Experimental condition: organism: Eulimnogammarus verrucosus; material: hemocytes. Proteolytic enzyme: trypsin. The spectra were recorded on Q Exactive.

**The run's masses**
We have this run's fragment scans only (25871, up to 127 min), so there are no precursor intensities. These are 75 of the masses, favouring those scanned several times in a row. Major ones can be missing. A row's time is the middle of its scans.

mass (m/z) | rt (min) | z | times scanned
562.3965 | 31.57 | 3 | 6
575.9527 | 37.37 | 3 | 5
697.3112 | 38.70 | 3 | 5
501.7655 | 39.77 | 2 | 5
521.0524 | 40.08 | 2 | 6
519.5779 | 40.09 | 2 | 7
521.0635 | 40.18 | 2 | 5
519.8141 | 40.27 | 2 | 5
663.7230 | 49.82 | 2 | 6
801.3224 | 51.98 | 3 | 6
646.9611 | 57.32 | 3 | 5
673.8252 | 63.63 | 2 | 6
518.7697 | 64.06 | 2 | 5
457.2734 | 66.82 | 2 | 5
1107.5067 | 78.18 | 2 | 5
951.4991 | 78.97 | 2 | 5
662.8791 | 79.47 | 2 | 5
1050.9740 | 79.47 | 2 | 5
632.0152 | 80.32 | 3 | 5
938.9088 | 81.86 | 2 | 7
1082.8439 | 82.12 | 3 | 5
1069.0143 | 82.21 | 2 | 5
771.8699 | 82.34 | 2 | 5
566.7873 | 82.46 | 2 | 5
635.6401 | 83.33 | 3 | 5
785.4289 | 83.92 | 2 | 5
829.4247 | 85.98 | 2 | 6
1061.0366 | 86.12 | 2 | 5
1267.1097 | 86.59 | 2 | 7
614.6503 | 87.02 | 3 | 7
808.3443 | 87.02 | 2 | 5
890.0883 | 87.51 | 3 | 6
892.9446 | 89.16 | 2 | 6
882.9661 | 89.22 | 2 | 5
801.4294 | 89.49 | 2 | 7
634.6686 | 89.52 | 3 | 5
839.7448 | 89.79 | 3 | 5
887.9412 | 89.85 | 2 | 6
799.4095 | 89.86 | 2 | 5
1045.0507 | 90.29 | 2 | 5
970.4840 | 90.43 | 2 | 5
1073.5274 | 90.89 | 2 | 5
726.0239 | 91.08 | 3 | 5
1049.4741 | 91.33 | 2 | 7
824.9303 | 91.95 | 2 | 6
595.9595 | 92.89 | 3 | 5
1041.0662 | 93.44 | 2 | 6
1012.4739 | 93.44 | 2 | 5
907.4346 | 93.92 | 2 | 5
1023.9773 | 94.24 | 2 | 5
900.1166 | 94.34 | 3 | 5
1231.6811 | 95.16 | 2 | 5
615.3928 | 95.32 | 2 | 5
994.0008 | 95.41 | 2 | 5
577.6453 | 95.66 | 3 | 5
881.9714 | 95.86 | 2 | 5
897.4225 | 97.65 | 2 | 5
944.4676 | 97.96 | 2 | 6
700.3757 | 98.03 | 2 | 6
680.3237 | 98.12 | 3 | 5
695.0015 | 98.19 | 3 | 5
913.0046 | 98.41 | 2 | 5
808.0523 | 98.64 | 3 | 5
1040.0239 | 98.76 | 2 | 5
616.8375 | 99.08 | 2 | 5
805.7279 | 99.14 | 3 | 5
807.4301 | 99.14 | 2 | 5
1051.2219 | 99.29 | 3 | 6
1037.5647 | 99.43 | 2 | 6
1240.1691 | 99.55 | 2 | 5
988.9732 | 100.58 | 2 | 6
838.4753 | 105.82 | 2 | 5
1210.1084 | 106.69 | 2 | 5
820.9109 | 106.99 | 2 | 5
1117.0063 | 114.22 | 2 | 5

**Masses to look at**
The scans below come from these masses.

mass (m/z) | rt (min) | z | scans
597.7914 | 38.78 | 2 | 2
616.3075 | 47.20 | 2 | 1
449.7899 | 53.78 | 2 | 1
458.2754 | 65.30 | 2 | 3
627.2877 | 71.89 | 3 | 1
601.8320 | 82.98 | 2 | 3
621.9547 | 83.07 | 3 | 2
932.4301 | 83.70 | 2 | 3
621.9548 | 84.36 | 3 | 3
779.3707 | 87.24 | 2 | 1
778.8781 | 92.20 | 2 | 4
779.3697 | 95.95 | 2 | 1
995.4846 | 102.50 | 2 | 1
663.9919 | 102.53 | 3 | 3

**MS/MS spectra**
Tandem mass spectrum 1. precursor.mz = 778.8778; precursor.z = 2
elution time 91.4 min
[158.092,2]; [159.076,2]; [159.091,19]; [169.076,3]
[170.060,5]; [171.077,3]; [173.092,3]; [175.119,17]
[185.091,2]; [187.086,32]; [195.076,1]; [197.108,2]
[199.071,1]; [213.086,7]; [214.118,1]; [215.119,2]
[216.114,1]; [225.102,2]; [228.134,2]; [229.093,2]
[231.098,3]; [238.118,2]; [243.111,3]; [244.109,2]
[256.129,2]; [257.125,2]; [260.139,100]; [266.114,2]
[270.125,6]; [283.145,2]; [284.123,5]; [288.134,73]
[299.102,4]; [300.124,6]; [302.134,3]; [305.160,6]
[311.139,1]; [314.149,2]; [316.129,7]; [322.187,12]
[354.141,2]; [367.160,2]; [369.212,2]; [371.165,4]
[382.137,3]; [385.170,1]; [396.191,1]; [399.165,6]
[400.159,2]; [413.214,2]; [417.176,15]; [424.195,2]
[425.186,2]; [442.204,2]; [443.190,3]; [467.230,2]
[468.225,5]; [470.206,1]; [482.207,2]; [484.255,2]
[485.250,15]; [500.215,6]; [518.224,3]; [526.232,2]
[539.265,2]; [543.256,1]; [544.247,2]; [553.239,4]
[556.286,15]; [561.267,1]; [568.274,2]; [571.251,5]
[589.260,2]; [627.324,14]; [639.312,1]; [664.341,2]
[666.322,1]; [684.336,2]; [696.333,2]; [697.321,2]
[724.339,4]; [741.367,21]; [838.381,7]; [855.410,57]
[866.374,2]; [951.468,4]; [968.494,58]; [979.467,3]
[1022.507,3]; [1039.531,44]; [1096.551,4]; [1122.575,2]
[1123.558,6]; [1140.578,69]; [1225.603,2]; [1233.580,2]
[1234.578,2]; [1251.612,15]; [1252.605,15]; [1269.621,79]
Candidate peptides:
1) TWETAINNAAYFR: high
Fragment ions: 260.139 [a2] | 1269.621 [y11] | 288.134 [b2] | 1140.578 [y10] | 968.494 [y8] | 855.410 [y7] | 1039.531 [y9] | 741.367 [y6] | 159.091 [imm(W)] | 175.119 [y1] | 556.286 [y4] | 1252.605 [y11-NH3] | 1251.612 [y11-H2O] | 417.176 [b3] | 485.250 [y3] | 627.324 [y5] | 322.187 [y2] | 316.129 [internal WE] | 838.381 [y7-NH3] | 213.086 [internal ET-H2O] | 399.165 [b3-H2O] | 1123.558 [y10-NH3] | 500.215 [b4-H2O] | 305.160 [y2-NH3] | 270.125 [b2-H2O] | 284.123 [internal ETA-H2O] | 571.251 [b5-H2O] | 468.225 [y3-NH3] | 951.468 [y8-NH3] | 371.165 [internal NNAA] | 724.339 [y6-NH3] | 302.134 [internal ETA] | 518.224 [b4] | 1022.507 [y9-NH3] | 173.092 [internal TA] | 231.098 [internal ET] | 1122.575 [y10-H2O] | 158.092 [y1-NH3] | 229.093 [internal NN] | 589.260 [b5] | 228.134 [internal IN] | 539.265 [y4-NH3] | 684.336 [b6-H2O] | 257.125 [internal NAA] | 413.214 [internal AINN] | 283.145 [internal YF-CO] | 311.139 [internal YF] | 561.267 [a5]

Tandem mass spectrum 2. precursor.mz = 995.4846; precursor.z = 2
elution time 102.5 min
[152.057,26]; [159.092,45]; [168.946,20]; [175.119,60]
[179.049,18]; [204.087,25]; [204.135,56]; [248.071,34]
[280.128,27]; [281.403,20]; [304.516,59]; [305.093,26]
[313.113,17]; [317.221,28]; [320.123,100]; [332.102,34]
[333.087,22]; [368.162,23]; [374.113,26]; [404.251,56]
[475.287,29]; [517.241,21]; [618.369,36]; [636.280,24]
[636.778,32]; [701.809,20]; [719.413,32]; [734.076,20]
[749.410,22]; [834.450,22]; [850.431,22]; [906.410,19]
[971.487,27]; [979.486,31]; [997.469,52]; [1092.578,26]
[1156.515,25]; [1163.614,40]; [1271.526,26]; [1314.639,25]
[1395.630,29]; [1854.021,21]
Candidate peptides:
1) DGFIDKDDLHDMLASLGK: high
Fragment ions: 320.123 [b3] | 204.135 [y2] | 404.251 [y4] | 719.413 [y7] | 636.778 [b11²⁺ iso1] | 475.287 [y5] | 317.221 [y3] | 971.487 [y9] | 1156.515 [b10] | 1314.639 [y12] | 636.280 [b11²⁺] | 834.450 [y8] | 701.809 [b12²⁺]

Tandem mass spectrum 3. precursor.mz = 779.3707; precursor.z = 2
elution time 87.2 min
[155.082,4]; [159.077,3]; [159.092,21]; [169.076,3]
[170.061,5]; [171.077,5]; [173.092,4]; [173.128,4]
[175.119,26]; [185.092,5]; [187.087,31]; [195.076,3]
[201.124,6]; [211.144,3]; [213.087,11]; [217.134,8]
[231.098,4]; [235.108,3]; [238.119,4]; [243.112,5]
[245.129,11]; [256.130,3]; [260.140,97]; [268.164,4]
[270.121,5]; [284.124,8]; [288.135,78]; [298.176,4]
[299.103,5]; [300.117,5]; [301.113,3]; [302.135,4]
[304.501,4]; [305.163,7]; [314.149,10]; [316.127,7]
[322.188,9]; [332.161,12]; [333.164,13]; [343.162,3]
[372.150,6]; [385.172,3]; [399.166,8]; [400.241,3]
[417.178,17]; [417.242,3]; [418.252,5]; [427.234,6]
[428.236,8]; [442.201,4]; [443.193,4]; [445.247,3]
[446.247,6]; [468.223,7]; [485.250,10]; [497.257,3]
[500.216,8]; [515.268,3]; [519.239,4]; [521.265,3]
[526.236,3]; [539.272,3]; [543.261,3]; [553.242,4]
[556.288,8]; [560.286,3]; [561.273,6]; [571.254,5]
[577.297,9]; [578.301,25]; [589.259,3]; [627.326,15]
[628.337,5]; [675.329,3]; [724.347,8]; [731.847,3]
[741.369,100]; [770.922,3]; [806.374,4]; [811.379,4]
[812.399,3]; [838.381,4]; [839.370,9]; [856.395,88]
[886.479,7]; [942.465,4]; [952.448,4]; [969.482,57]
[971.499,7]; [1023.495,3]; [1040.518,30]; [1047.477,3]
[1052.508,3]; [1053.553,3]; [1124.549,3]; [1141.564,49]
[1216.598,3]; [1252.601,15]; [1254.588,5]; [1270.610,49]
Compared with scan 1, the neutral mass is about 0.99 Da heavier. Shared peaks include that scan's b3, b5, y1, y2, y3, y4, y5 and y6. Shifted by that mass: that scan's y7 to 856.395, y8 to 969.482, y9 to 1040.518, y10 to 1141.564, y11 to 1270.610.
Candidate peptides:
1) TWETAIN[Deamidated]NAAYFR: high
Fragment ions: 741.369 [y6] | 260.140 [a2] | 856.395 [y7] | 288.135 [b2] | 969.482 [y8] | 1141.564 [y10] | 1270.610 [y11] | 1040.518 [y9] | 175.119 [y1] | 159.092 [imm(W)] | 417.178 [b3] | 1252.601 [y11-H2O] | 627.326 [y5] | 213.087 [internal ET-H2O] | 485.250 [y3] | 839.370 [y7-NH3] | 322.188 [y2] | 556.288 [y4] | 399.166 [b3-H2O] | 500.216 [b4-H2O] | 284.124 [internal ETA-H2O] | 724.347 [y6-NH3] | 468.223 [y3-NH3] | 316.127 [internal WE] | 305.163 [y2-NH3] | 372.150 [internal N[Deamidated]NAA] | 571.254 [b5-H2O] | 270.121 [b2-H2O] | 952.448 [y8-NH3] | 231.098 [internal ET] | 155.082 [internal TA-H2O] | 302.135 [internal ETA] | 173.092 [internal TA] | 589.259 [b5] | 1124.549 [y10-NH3] | 301.113 [internal N[Deamidated]NA] | 1023.495 [y9-NH3] | 343.162 [internal IN[Deamidated]N] | 235.108 [internal AY]

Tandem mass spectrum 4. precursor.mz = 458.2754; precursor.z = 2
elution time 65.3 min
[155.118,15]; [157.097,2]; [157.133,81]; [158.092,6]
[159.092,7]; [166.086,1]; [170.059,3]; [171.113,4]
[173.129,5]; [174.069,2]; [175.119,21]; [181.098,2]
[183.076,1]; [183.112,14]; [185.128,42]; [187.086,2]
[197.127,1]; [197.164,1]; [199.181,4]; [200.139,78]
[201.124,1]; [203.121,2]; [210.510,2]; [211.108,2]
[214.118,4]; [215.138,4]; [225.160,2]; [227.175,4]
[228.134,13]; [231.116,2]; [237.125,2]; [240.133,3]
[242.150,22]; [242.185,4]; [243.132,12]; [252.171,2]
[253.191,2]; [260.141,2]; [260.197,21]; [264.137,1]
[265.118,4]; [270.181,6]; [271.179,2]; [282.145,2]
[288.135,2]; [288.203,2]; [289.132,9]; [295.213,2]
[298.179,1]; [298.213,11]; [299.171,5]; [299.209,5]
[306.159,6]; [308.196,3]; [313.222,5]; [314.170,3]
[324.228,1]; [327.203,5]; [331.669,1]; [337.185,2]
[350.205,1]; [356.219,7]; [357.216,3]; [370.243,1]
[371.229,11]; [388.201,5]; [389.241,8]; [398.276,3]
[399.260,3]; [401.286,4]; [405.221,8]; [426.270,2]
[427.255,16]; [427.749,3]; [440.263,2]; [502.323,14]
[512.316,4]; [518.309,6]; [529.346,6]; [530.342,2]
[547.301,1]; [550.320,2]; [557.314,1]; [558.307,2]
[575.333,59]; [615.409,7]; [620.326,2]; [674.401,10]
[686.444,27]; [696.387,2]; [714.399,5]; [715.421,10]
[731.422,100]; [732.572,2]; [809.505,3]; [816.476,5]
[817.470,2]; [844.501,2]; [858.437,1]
Candidate peptides:
1) ALGVGLVMR: high
Fragment ions: 731.422 [y7] | 157.133 [a2] | 575.333 [y5] | 185.128 [b2] | 242.150 [b3] | 175.119 [y1] | 674.401 [y6] | 289.132 [y2-NH3] | 518.309 [y4] | 270.181 [internal LGV] | 306.159 [y2] | 158.092 [y1-NH3] | 327.203 [internal LGVG] | 714.399 [y7-NH3] | 388.201 [y3-NH3] | 171.113 [internal LG] | 214.118 [internal GVG] | 844.501 [y8] | 203.121 [internal VM-CO] | 157.097 [internal GV] | 558.307 [y5-NH3] | 231.116 [internal VM]

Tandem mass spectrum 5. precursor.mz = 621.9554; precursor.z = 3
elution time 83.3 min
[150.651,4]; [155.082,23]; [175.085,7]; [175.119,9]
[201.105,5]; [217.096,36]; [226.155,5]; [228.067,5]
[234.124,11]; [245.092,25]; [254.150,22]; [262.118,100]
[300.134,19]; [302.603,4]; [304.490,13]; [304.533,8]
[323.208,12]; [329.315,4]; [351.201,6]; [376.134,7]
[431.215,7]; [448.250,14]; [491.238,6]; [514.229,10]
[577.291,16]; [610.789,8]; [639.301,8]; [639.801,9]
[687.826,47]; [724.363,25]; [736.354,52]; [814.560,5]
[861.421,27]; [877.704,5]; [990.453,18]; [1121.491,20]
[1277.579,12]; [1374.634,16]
Candidate peptides:
1) FNMPPGVMEHFETATR: high
Fragment ions: 262.118 [b2] | 736.354 [y13²⁺] | 687.826 [y12²⁺] | 861.421 [y7] | 724.363 [y6] | 245.092 [b2-NH3] | 155.082 [internal PG] | 254.150 [internal PGV] | 1121.491 [y9] | 990.453 [y8] | 1374.634 [y12] | 577.291 [y5] | 448.250 [y4] | 1277.579 [y11] | 234.124 [a2] | 514.229 [internal PGVME] | 175.119 [y1] | 639.801 [y11²⁺ iso1] | 639.301 [y11²⁺] | 610.789 [y10²⁺] | 431.215 [y7²⁺] | 376.134 [b3-NH3] | 491.238 [y13³⁺] | 351.201 [internal PPGV]

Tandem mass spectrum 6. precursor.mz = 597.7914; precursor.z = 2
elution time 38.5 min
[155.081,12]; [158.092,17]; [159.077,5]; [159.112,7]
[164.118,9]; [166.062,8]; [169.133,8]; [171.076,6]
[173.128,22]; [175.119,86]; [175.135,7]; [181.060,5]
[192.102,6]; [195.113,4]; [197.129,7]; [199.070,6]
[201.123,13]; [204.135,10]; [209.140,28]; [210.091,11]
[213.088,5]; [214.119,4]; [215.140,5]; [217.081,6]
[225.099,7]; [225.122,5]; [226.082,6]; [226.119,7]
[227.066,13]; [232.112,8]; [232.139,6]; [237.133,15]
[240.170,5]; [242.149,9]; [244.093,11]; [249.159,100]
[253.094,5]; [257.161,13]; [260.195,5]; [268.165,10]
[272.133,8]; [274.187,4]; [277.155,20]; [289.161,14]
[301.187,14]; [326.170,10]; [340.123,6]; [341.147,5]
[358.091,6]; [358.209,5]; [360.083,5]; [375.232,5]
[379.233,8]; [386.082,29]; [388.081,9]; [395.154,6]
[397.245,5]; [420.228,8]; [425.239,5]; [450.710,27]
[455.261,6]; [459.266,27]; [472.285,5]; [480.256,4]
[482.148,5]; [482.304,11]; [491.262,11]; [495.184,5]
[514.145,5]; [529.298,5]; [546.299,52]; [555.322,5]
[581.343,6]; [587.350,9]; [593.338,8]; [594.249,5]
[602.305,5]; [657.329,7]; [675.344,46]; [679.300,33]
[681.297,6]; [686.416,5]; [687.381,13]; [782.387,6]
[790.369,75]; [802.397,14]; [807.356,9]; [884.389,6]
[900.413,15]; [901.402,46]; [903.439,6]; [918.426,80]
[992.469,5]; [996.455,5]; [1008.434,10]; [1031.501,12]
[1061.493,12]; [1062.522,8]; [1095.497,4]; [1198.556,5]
Candidate peptides:
1) YLQDESGLNR: high
Fragment ions: 249.159 [a2] | 175.119 [y1] | 918.426 [y8] | 790.369 [y7] | 546.299 [y5] | 901.402 [y8-NH3] | 675.344 [y6] | 450.710 [y8-H2O²⁺] | 459.266 [y4] | 277.155 [b2] | 158.092 [y1-NH3] | 900.413 [y8-H2O] | 289.161 [y2] | 1031.501 [y9] | 244.093 [internal QD] | 242.149 [internal LQ] | 272.133 [y2-NH3] | 657.329 [y6-H2O] | 217.081 [internal ES] | 199.070 [internal ES-H2O]

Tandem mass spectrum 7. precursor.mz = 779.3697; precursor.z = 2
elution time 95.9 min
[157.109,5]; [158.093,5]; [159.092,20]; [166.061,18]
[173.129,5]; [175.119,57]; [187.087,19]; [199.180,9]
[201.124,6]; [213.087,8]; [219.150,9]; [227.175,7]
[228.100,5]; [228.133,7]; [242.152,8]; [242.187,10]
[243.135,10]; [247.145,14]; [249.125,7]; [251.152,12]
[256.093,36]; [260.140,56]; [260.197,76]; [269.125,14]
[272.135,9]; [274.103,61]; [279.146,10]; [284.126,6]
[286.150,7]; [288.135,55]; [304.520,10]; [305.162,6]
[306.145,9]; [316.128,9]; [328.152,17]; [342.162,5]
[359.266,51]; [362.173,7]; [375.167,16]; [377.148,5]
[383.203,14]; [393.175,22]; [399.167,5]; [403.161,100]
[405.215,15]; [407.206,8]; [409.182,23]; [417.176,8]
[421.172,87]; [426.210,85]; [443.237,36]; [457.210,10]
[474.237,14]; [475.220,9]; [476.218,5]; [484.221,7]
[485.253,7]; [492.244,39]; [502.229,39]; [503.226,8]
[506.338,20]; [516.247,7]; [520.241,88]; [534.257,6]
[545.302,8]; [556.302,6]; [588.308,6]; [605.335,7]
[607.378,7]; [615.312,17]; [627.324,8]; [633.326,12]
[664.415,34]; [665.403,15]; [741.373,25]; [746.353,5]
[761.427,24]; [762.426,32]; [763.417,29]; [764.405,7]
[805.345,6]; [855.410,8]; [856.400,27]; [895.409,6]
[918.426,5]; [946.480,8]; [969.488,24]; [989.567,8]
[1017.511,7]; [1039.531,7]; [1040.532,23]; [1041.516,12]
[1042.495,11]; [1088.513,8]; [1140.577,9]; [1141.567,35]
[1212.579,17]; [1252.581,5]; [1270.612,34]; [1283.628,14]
The same precursor as scan 3, but 9 min later. Recurring here: that scan's y3, y5, y6, y7, y8, y9, y10 and y11.
Candidate peptides:
1) TWETAIN[Deamidated]NAAYFR: fairly high
Fragment ions: 175.119 [y1] | 260.140 [a2] | 288.135 [b2] | 1141.567 [y10] | 1270.612 [y11] | 856.400 [y7] | 741.373 [y6] | 969.488 [y8] | 1040.532 [y9] | 159.092 [imm(W)] | 306.145 [internal AAY] | 417.176 [b3] | 627.324 [y5] | 485.253 [y3] | 305.162 [y2-NH3] | 399.167 [b3-H2O] | 157.109 [y1-H2O] | 1252.581 [y11-H2O] | 158.093 [y1-NH3]

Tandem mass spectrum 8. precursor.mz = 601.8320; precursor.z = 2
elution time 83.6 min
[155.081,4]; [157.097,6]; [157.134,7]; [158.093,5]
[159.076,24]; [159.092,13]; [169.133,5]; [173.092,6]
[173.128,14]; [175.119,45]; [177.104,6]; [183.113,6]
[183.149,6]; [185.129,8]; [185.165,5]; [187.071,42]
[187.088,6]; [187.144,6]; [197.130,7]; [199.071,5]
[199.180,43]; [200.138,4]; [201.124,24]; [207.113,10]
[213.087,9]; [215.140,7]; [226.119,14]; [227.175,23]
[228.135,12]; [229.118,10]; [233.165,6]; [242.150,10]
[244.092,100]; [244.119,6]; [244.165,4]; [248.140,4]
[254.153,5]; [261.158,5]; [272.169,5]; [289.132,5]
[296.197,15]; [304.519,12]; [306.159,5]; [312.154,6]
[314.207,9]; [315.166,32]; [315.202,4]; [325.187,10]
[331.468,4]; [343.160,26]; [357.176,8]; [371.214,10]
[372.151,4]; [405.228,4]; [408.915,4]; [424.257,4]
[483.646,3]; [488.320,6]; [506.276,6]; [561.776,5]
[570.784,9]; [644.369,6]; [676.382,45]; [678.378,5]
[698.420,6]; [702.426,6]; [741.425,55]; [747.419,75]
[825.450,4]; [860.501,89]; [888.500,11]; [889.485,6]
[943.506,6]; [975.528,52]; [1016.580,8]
Candidate peptides:
1) DAGVIAGLTVMR: high
Fragment ions: 244.092 [b3] | 860.501 [y8] | 747.419 [y7] | 175.119 [y1] | 676.382 [y6] | 187.071 [b2] | 315.166 [a4] | 343.160 [b4] | 159.076 [a2] | 201.124 [internal TV] | 296.197 [internal LTV-H2O] | 173.128 [internal TV-CO] | 228.135 [internal AGV] | 242.150 [internal IAG] | 314.207 [internal LTV] | 185.129 [internal IA] | 1016.580 [y10] | 215.140 [internal LT] | 197.130 [internal LT-H2O] | 157.134 [internal IA-CO] | 187.144 [internal LT-CO] | 506.276 [y4] | 157.097 [internal GV] | 183.113 [internal TV-H2O] | 289.132 [y2-NH3] | 158.093 [y1-NH3] | 306.159 [y2] | 405.228 [y3]

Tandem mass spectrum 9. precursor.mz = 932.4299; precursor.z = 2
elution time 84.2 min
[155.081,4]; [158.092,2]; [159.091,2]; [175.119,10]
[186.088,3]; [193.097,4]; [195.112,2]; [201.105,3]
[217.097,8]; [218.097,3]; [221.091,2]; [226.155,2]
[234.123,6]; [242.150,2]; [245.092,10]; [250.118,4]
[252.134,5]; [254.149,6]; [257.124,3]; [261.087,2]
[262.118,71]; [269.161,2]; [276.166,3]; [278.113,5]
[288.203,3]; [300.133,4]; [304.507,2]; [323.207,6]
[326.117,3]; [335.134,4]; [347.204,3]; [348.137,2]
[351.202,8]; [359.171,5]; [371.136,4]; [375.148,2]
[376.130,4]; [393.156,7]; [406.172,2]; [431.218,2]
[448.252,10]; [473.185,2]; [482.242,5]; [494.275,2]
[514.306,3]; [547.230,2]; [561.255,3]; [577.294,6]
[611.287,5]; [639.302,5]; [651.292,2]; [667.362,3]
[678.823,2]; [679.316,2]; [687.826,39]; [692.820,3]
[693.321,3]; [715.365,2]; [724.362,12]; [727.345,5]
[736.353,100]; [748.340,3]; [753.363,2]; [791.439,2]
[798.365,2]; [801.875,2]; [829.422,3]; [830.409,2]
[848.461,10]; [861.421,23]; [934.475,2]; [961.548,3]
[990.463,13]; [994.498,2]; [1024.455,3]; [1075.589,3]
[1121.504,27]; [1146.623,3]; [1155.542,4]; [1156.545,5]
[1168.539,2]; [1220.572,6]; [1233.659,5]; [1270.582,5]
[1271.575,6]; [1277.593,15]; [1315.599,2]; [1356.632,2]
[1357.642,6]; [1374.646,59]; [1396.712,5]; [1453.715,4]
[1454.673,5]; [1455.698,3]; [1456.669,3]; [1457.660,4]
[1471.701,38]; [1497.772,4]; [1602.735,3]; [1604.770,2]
Same neutral mass as scan 5, at another charge. Recurring here: that scan's y7, y8, y9, y11, y11²⁺, y12, y12²⁺ and y13²⁺.
Candidate peptides:
1) FNMPPGVMEHFETATR: high
Fragment ions: 736.353 [y13²⁺] | 262.118 [b2] | 1374.646 [y12] | 687.826 [y12²⁺] | 1471.701 [y13] | 1121.504 [y9] | 861.421 [y7] | 1277.593 [y11] | 990.463 [y8] | 724.362 [y6] | 448.252 [y4] | 175.119 [y1] | 245.092 [b2-NH3] | 351.202 [internal PPGV] | 393.156 [b3] | 234.123 [a2] | 577.294 [y5] | 254.149 [internal PGV] | 1220.572 [y10] | 639.302 [y11²⁺] | 1454.673 [y13-NH3] | 727.345 [y13-H2O²⁺] | 611.287 [internal PPGVME] | 482.242 [internal PPGVM] | 252.134 [internal PPG] | 155.081 [internal PG] | 376.130 [b3-NH3] | 561.255 [y9²⁺] | 347.204 [y3] | 276.166 [y2] | 1602.735 [y14] | 651.292 [internal PGVMEH] | 679.316 [y12-NH3²⁺] | 801.875 [y14²⁺] | 473.185 [b4-NH3] | 158.092 [y1-NH3] | 375.148 [b3-H2O] | 195.112 [internal PP] | 678.823 [y12-H2O²⁺] | 1356.632 [y12-H2O]

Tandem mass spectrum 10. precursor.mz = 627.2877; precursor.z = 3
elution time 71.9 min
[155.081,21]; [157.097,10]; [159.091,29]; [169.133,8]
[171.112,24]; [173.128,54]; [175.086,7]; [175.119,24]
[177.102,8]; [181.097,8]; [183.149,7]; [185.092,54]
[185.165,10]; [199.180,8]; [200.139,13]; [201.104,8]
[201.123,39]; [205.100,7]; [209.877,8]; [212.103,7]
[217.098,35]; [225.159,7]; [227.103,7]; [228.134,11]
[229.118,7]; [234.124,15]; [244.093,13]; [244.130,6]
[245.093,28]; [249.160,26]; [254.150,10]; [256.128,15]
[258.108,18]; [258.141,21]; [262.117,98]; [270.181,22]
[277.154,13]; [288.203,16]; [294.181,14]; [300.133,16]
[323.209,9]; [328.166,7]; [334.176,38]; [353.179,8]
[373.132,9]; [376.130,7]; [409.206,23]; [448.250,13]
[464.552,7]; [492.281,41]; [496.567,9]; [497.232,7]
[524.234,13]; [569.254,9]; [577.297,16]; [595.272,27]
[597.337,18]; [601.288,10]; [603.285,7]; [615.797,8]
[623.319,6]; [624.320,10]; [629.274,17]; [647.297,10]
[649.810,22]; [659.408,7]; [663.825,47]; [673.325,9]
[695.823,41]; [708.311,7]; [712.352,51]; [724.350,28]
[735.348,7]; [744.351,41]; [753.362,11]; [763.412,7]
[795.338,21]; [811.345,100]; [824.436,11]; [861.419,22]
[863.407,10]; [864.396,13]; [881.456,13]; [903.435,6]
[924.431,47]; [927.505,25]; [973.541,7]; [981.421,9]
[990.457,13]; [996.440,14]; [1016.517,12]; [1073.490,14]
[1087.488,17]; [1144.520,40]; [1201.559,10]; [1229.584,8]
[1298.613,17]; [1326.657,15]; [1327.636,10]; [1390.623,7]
Against scan 9, this peptide measures about 16.00 Da heavier. The peaks in common include scan 9's b2, y1, y4, y5, y6, y7 and y8. Shifted by that mass, divided by the ion's charge: scan 9's y9²⁺ to 569.254, y11²⁺ to 647.297, y12 to 1390.623, y12²⁺ to 695.823, y13²⁺ to 744.351.
Candidate peptides:
1) FNMPPGVM[Oxidation]EHFETATR: high
Fragment ions: 262.117 [b2] | 712.352 [y13-CH4SO²⁺] | 663.825 [y12-CH4SO²⁺] | 695.823 [y12²⁺] | 744.351 [y13²⁺] | 245.093 [b2-NH3] | 724.350 [y6] | 175.119 [y1] | 861.419 [y7] | 577.297 [y5] | 234.124 [a2] | 448.250 [y4] | 990.457 [y8] | 647.297 [y11²⁺] | 254.150 [internal PGV] | 569.254 [y9²⁺] | 496.567 [y13³⁺] | 1229.584 [y11-CH4SO] | 376.130 [b3-NH3] | 1390.623 [y12] | 735.348 [y13-H2O²⁺]

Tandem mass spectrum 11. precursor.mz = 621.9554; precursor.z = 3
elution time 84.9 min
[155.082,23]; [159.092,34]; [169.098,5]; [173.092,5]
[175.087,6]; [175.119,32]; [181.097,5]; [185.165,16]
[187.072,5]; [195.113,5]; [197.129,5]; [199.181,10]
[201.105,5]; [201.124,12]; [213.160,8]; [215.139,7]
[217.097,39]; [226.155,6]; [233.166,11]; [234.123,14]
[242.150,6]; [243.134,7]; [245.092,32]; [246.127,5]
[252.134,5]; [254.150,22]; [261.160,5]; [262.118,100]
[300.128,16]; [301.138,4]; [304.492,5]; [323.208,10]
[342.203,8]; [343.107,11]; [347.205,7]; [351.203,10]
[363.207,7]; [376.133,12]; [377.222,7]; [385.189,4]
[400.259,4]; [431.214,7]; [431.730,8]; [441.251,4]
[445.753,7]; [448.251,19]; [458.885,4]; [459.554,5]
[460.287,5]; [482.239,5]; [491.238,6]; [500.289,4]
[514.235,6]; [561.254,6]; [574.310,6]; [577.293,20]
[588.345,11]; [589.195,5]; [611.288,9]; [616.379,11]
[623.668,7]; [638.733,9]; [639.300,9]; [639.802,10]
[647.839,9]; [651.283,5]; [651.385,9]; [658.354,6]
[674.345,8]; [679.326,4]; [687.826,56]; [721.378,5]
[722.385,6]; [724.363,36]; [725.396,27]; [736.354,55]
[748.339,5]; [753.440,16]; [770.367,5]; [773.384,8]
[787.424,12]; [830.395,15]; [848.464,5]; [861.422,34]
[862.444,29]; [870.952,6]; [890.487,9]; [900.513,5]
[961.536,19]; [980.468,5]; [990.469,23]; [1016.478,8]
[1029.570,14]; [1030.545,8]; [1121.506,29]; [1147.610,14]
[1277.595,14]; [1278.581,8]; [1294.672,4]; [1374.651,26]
The same precursor as scan 5, but 2 min later. The peaks in common include that scan's y8, y9, y11, y11²⁺, y12, y12²⁺, y13²⁺ and y13³⁺.
Candidate peptides:
1) FNMPPGVMEHFETATR: high
Fragment ions: 262.118 [b2] | 687.826 [y12²⁺] | 736.354 [y13²⁺] | 724.363 [y6] | 861.422 [y7] | 175.119 [y1] | 245.092 [b2-NH3] | 1121.506 [y9] | 1374.651 [y12] | 155.082 [internal PG] | 990.469 [y8] | 254.150 [internal PGV] | 577.293 [y5] | 448.251 [y4] | 234.123 [a2] | 1277.595 [y11] | 376.133 [b3-NH3] | 639.802 [y11²⁺ iso1] | 351.203 [internal PPGV] | 611.288 [internal PPGVME] | 639.300 [y11²⁺] | 347.205 [y3] | 431.214 [y7²⁺] | 491.238 [y13³⁺] | 561.254 [y9²⁺] | 514.235 [internal PGVME] | 173.092 [internal TA] | 195.113 [internal PP] | 482.239 [internal PPGVM] | 252.134 [internal PPG] | 385.189 [internal PGVM]

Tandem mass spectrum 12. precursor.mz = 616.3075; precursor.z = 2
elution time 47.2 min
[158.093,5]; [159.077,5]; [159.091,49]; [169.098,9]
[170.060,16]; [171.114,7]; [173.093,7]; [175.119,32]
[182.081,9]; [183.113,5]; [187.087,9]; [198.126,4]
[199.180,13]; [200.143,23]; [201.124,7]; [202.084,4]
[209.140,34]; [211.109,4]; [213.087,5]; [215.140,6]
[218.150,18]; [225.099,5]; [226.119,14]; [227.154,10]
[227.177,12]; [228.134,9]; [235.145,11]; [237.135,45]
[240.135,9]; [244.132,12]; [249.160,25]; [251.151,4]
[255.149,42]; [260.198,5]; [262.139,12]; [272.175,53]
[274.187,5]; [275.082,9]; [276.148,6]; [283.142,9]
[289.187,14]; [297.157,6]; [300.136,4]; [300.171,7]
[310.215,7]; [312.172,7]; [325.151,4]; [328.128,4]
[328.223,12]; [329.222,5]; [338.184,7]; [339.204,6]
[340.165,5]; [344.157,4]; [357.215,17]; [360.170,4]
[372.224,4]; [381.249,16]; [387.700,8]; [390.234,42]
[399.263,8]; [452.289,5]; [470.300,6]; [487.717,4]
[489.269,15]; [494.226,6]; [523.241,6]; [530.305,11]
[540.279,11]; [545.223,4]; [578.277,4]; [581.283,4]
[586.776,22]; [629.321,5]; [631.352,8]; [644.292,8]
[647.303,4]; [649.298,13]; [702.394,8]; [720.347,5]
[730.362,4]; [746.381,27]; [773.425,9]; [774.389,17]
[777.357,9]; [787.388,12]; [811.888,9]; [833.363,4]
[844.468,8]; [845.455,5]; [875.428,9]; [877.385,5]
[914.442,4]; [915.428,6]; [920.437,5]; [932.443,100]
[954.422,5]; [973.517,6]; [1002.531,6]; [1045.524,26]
Candidate peptides:
1) WLGESEQQVR: high
Fragment ions: 932.443 [y8] | 272.175 [a2] | 159.091 [imm(W)] | 175.119 [y1] | 746.381 [y6] | 1045.524 [y9] | 530.305 [y4] | 875.428 [y7] | 300.171 [b2] | 158.093 [y1-NH3] | 274.187 [y2]

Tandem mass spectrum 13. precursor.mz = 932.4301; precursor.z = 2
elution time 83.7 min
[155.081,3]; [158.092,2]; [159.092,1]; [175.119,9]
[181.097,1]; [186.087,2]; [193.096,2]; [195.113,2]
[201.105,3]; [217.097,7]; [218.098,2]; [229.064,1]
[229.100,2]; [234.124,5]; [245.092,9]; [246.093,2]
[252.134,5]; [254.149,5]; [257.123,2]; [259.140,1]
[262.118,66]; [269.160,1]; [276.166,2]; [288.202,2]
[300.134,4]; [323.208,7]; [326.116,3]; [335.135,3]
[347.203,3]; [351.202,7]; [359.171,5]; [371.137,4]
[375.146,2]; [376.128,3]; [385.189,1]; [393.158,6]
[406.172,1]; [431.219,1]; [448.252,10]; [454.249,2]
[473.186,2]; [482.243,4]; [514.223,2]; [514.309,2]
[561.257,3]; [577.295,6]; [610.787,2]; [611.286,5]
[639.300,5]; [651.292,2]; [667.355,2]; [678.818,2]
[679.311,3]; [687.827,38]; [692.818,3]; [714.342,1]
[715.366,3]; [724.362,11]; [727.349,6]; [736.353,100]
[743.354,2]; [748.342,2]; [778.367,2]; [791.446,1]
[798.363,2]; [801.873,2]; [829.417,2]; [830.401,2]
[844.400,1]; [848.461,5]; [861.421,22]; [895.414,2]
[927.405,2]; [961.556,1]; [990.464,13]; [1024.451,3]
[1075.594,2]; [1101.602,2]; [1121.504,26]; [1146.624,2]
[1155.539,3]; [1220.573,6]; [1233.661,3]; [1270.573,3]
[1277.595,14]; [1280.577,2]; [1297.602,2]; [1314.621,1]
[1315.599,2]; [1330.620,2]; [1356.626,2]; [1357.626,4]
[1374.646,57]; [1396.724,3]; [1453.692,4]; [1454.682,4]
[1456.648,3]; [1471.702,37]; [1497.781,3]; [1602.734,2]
Same precursor as scan 9. Shared peaks include scan 9's y11, y11²⁺, y12, y12²⁺, y13, y13²⁺, y14 and y14²⁺.
Candidate peptides:
1) FNMPPGVMEHFETATR: high
Fragment ions: 736.353 [y13²⁺] | 262.118 [b2] | 1374.646 [y12] | 687.827 [y12²⁺] | 1471.702 [y13] | 1121.504 [y9] | 861.421 [y7] | 1277.595 [y11] | 990.464 [y8] | 724.362 [y6] | 448.252 [y4] | 245.092 [b2-NH3] | 175.119 [y1] | 351.202 [internal PPGV] | 393.158 [b3] | 727.349 [y13-H2O²⁺] | 1220.573 [y10] | 577.295 [y5] | 254.149 [internal PGV] | 639.300 [y11²⁺] | 234.124 [a2] | 252.134 [internal PPG] | 611.286 [internal PPGVME] | 1454.682 [y13-NH3] | 482.243 [internal PPGVM] | 1453.692 [y13-H2O] | 1357.626 [y12-NH3] | 201.105 [internal MP-CO] | 155.081 [internal PG] | 376.128 [b3-NH3] | 679.311 [y12-NH3²⁺] | 561.257 [y9²⁺] | 347.203 [y3] | 276.166 [y2] | 1602.734 [y14] | 473.186 [b4-NH3] | 651.292 [internal PGVMEH] | 801.873 [y14²⁺] | 1356.626 [y12-H2O] | 246.093 [internal NM] | 229.100 [internal MP] | 195.113 [internal PP] | 678.818 [y12-H2O²⁺] | 218.098 [internal NM-CO] | 743.354 [b7] | 375.146 [b3-H2O] | 610.787 [y10²⁺] | 158.092 [y1-NH3] | 385.189 [internal PGVM] | 259.140 [y2-NH3] | 844.400 [y7-NH3]

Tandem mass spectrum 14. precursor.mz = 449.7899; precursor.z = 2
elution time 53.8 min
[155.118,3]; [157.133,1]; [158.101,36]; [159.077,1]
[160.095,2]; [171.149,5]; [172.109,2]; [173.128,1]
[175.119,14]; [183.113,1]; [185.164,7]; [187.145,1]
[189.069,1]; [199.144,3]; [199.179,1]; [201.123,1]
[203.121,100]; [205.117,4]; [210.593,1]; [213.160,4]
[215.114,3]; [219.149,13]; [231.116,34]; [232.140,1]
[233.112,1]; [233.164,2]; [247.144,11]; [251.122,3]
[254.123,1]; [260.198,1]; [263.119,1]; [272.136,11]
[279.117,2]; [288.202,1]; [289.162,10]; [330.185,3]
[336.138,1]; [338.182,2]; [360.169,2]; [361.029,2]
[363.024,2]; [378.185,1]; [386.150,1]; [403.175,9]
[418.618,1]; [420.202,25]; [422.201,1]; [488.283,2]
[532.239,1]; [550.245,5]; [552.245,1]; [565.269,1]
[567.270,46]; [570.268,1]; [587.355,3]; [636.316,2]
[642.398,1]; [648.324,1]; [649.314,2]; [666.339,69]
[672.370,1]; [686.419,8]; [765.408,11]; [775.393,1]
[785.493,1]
Candidate peptides:
1) IVVVEALR: fairly high
Fragment ions: 175.119 [y1] | 686.419 [y6] | 185.164 [a2] | 213.160 [b2] | 587.355 [y5] | 488.283 [y4] | 785.493 [y7] | 288.202 [y2]

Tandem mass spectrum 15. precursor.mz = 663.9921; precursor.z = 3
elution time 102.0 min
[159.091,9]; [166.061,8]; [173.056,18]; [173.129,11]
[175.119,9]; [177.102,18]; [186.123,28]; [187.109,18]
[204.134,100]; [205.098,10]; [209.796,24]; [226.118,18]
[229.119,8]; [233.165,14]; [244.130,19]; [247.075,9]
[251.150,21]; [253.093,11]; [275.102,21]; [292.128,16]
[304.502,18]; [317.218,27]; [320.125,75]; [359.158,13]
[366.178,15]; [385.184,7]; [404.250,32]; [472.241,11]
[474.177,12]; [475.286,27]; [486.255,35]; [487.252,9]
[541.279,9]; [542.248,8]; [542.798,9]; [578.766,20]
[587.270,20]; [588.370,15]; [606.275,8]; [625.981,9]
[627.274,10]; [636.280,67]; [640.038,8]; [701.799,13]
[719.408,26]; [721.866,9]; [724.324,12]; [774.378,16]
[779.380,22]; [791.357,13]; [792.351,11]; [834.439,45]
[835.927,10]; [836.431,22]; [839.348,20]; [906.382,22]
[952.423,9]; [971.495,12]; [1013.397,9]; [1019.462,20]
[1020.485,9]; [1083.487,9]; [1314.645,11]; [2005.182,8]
The same neutral mass as scan 2, at another charge and at about the same time. Recurring here: scan 2's y2, y3, y4, y5, y7, y8, y9 and y12.
Candidate peptides:
1) DGFIDKDDLHDMLASLGK: high
Fragment ions: 204.134 [y2] | 320.125 [b3] | 636.280 [b11²⁺] | 834.439 [y8] | 486.255 [y9²⁺] | 404.250 [y4] | 186.123 [y2-H2O] | 317.218 [y3] | 475.286 [y5] | 719.408 [y7] | 779.380 [y14²⁺] | 906.382 [b8] | 251.150 [internal LH] | 578.766 [b10²⁺] | 1019.462 [b9] | 244.130 [internal DK] | 173.056 [b2] | 187.109 [y2-NH3] | 177.102 [internal GF-CO] | 292.128 [a3] | 588.370 [y6] | 366.178 [internal DLH] | 701.799 [b12²⁺] | 359.158 [internal DKD] | 791.357 [b7] | 971.495 [y9] | 253.093 [internal HD] | 472.241 [internal IDKD] | 1314.645 [y12] | 627.274 [b11-H2O²⁺] | 835.927 [y15²⁺] | 205.098 [internal GF] | 721.866 [y13²⁺] | 247.075 [internal DM] | 542.798 [y10²⁺] | 229.119 [internal ID]

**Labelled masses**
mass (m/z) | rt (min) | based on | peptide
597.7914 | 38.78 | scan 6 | YLQDESGLNR
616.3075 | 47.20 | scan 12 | WLGESEQQVR
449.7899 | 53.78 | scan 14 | IVVVEALR
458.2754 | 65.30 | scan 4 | ALGVGLVMR
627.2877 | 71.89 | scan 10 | FNMPPGVM[Oxidation]EHFETATR
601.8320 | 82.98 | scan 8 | DAGVIAGLTVMR
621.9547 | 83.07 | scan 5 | FNMPPGVMEHFETATR
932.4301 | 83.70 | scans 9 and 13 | FNMPPGVMEHFETATR
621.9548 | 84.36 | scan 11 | FNMPPGVMEHFETATR
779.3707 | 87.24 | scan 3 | TWETAIN[Deamidated]NAAYFR
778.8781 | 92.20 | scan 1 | TWETAINNAAYFR
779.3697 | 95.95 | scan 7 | TWETAIN[Deamidated]NAAYFR
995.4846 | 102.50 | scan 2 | DGFIDKDDLHDMLASLGK
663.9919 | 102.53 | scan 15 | DGFIDKDDLHDMLASLGK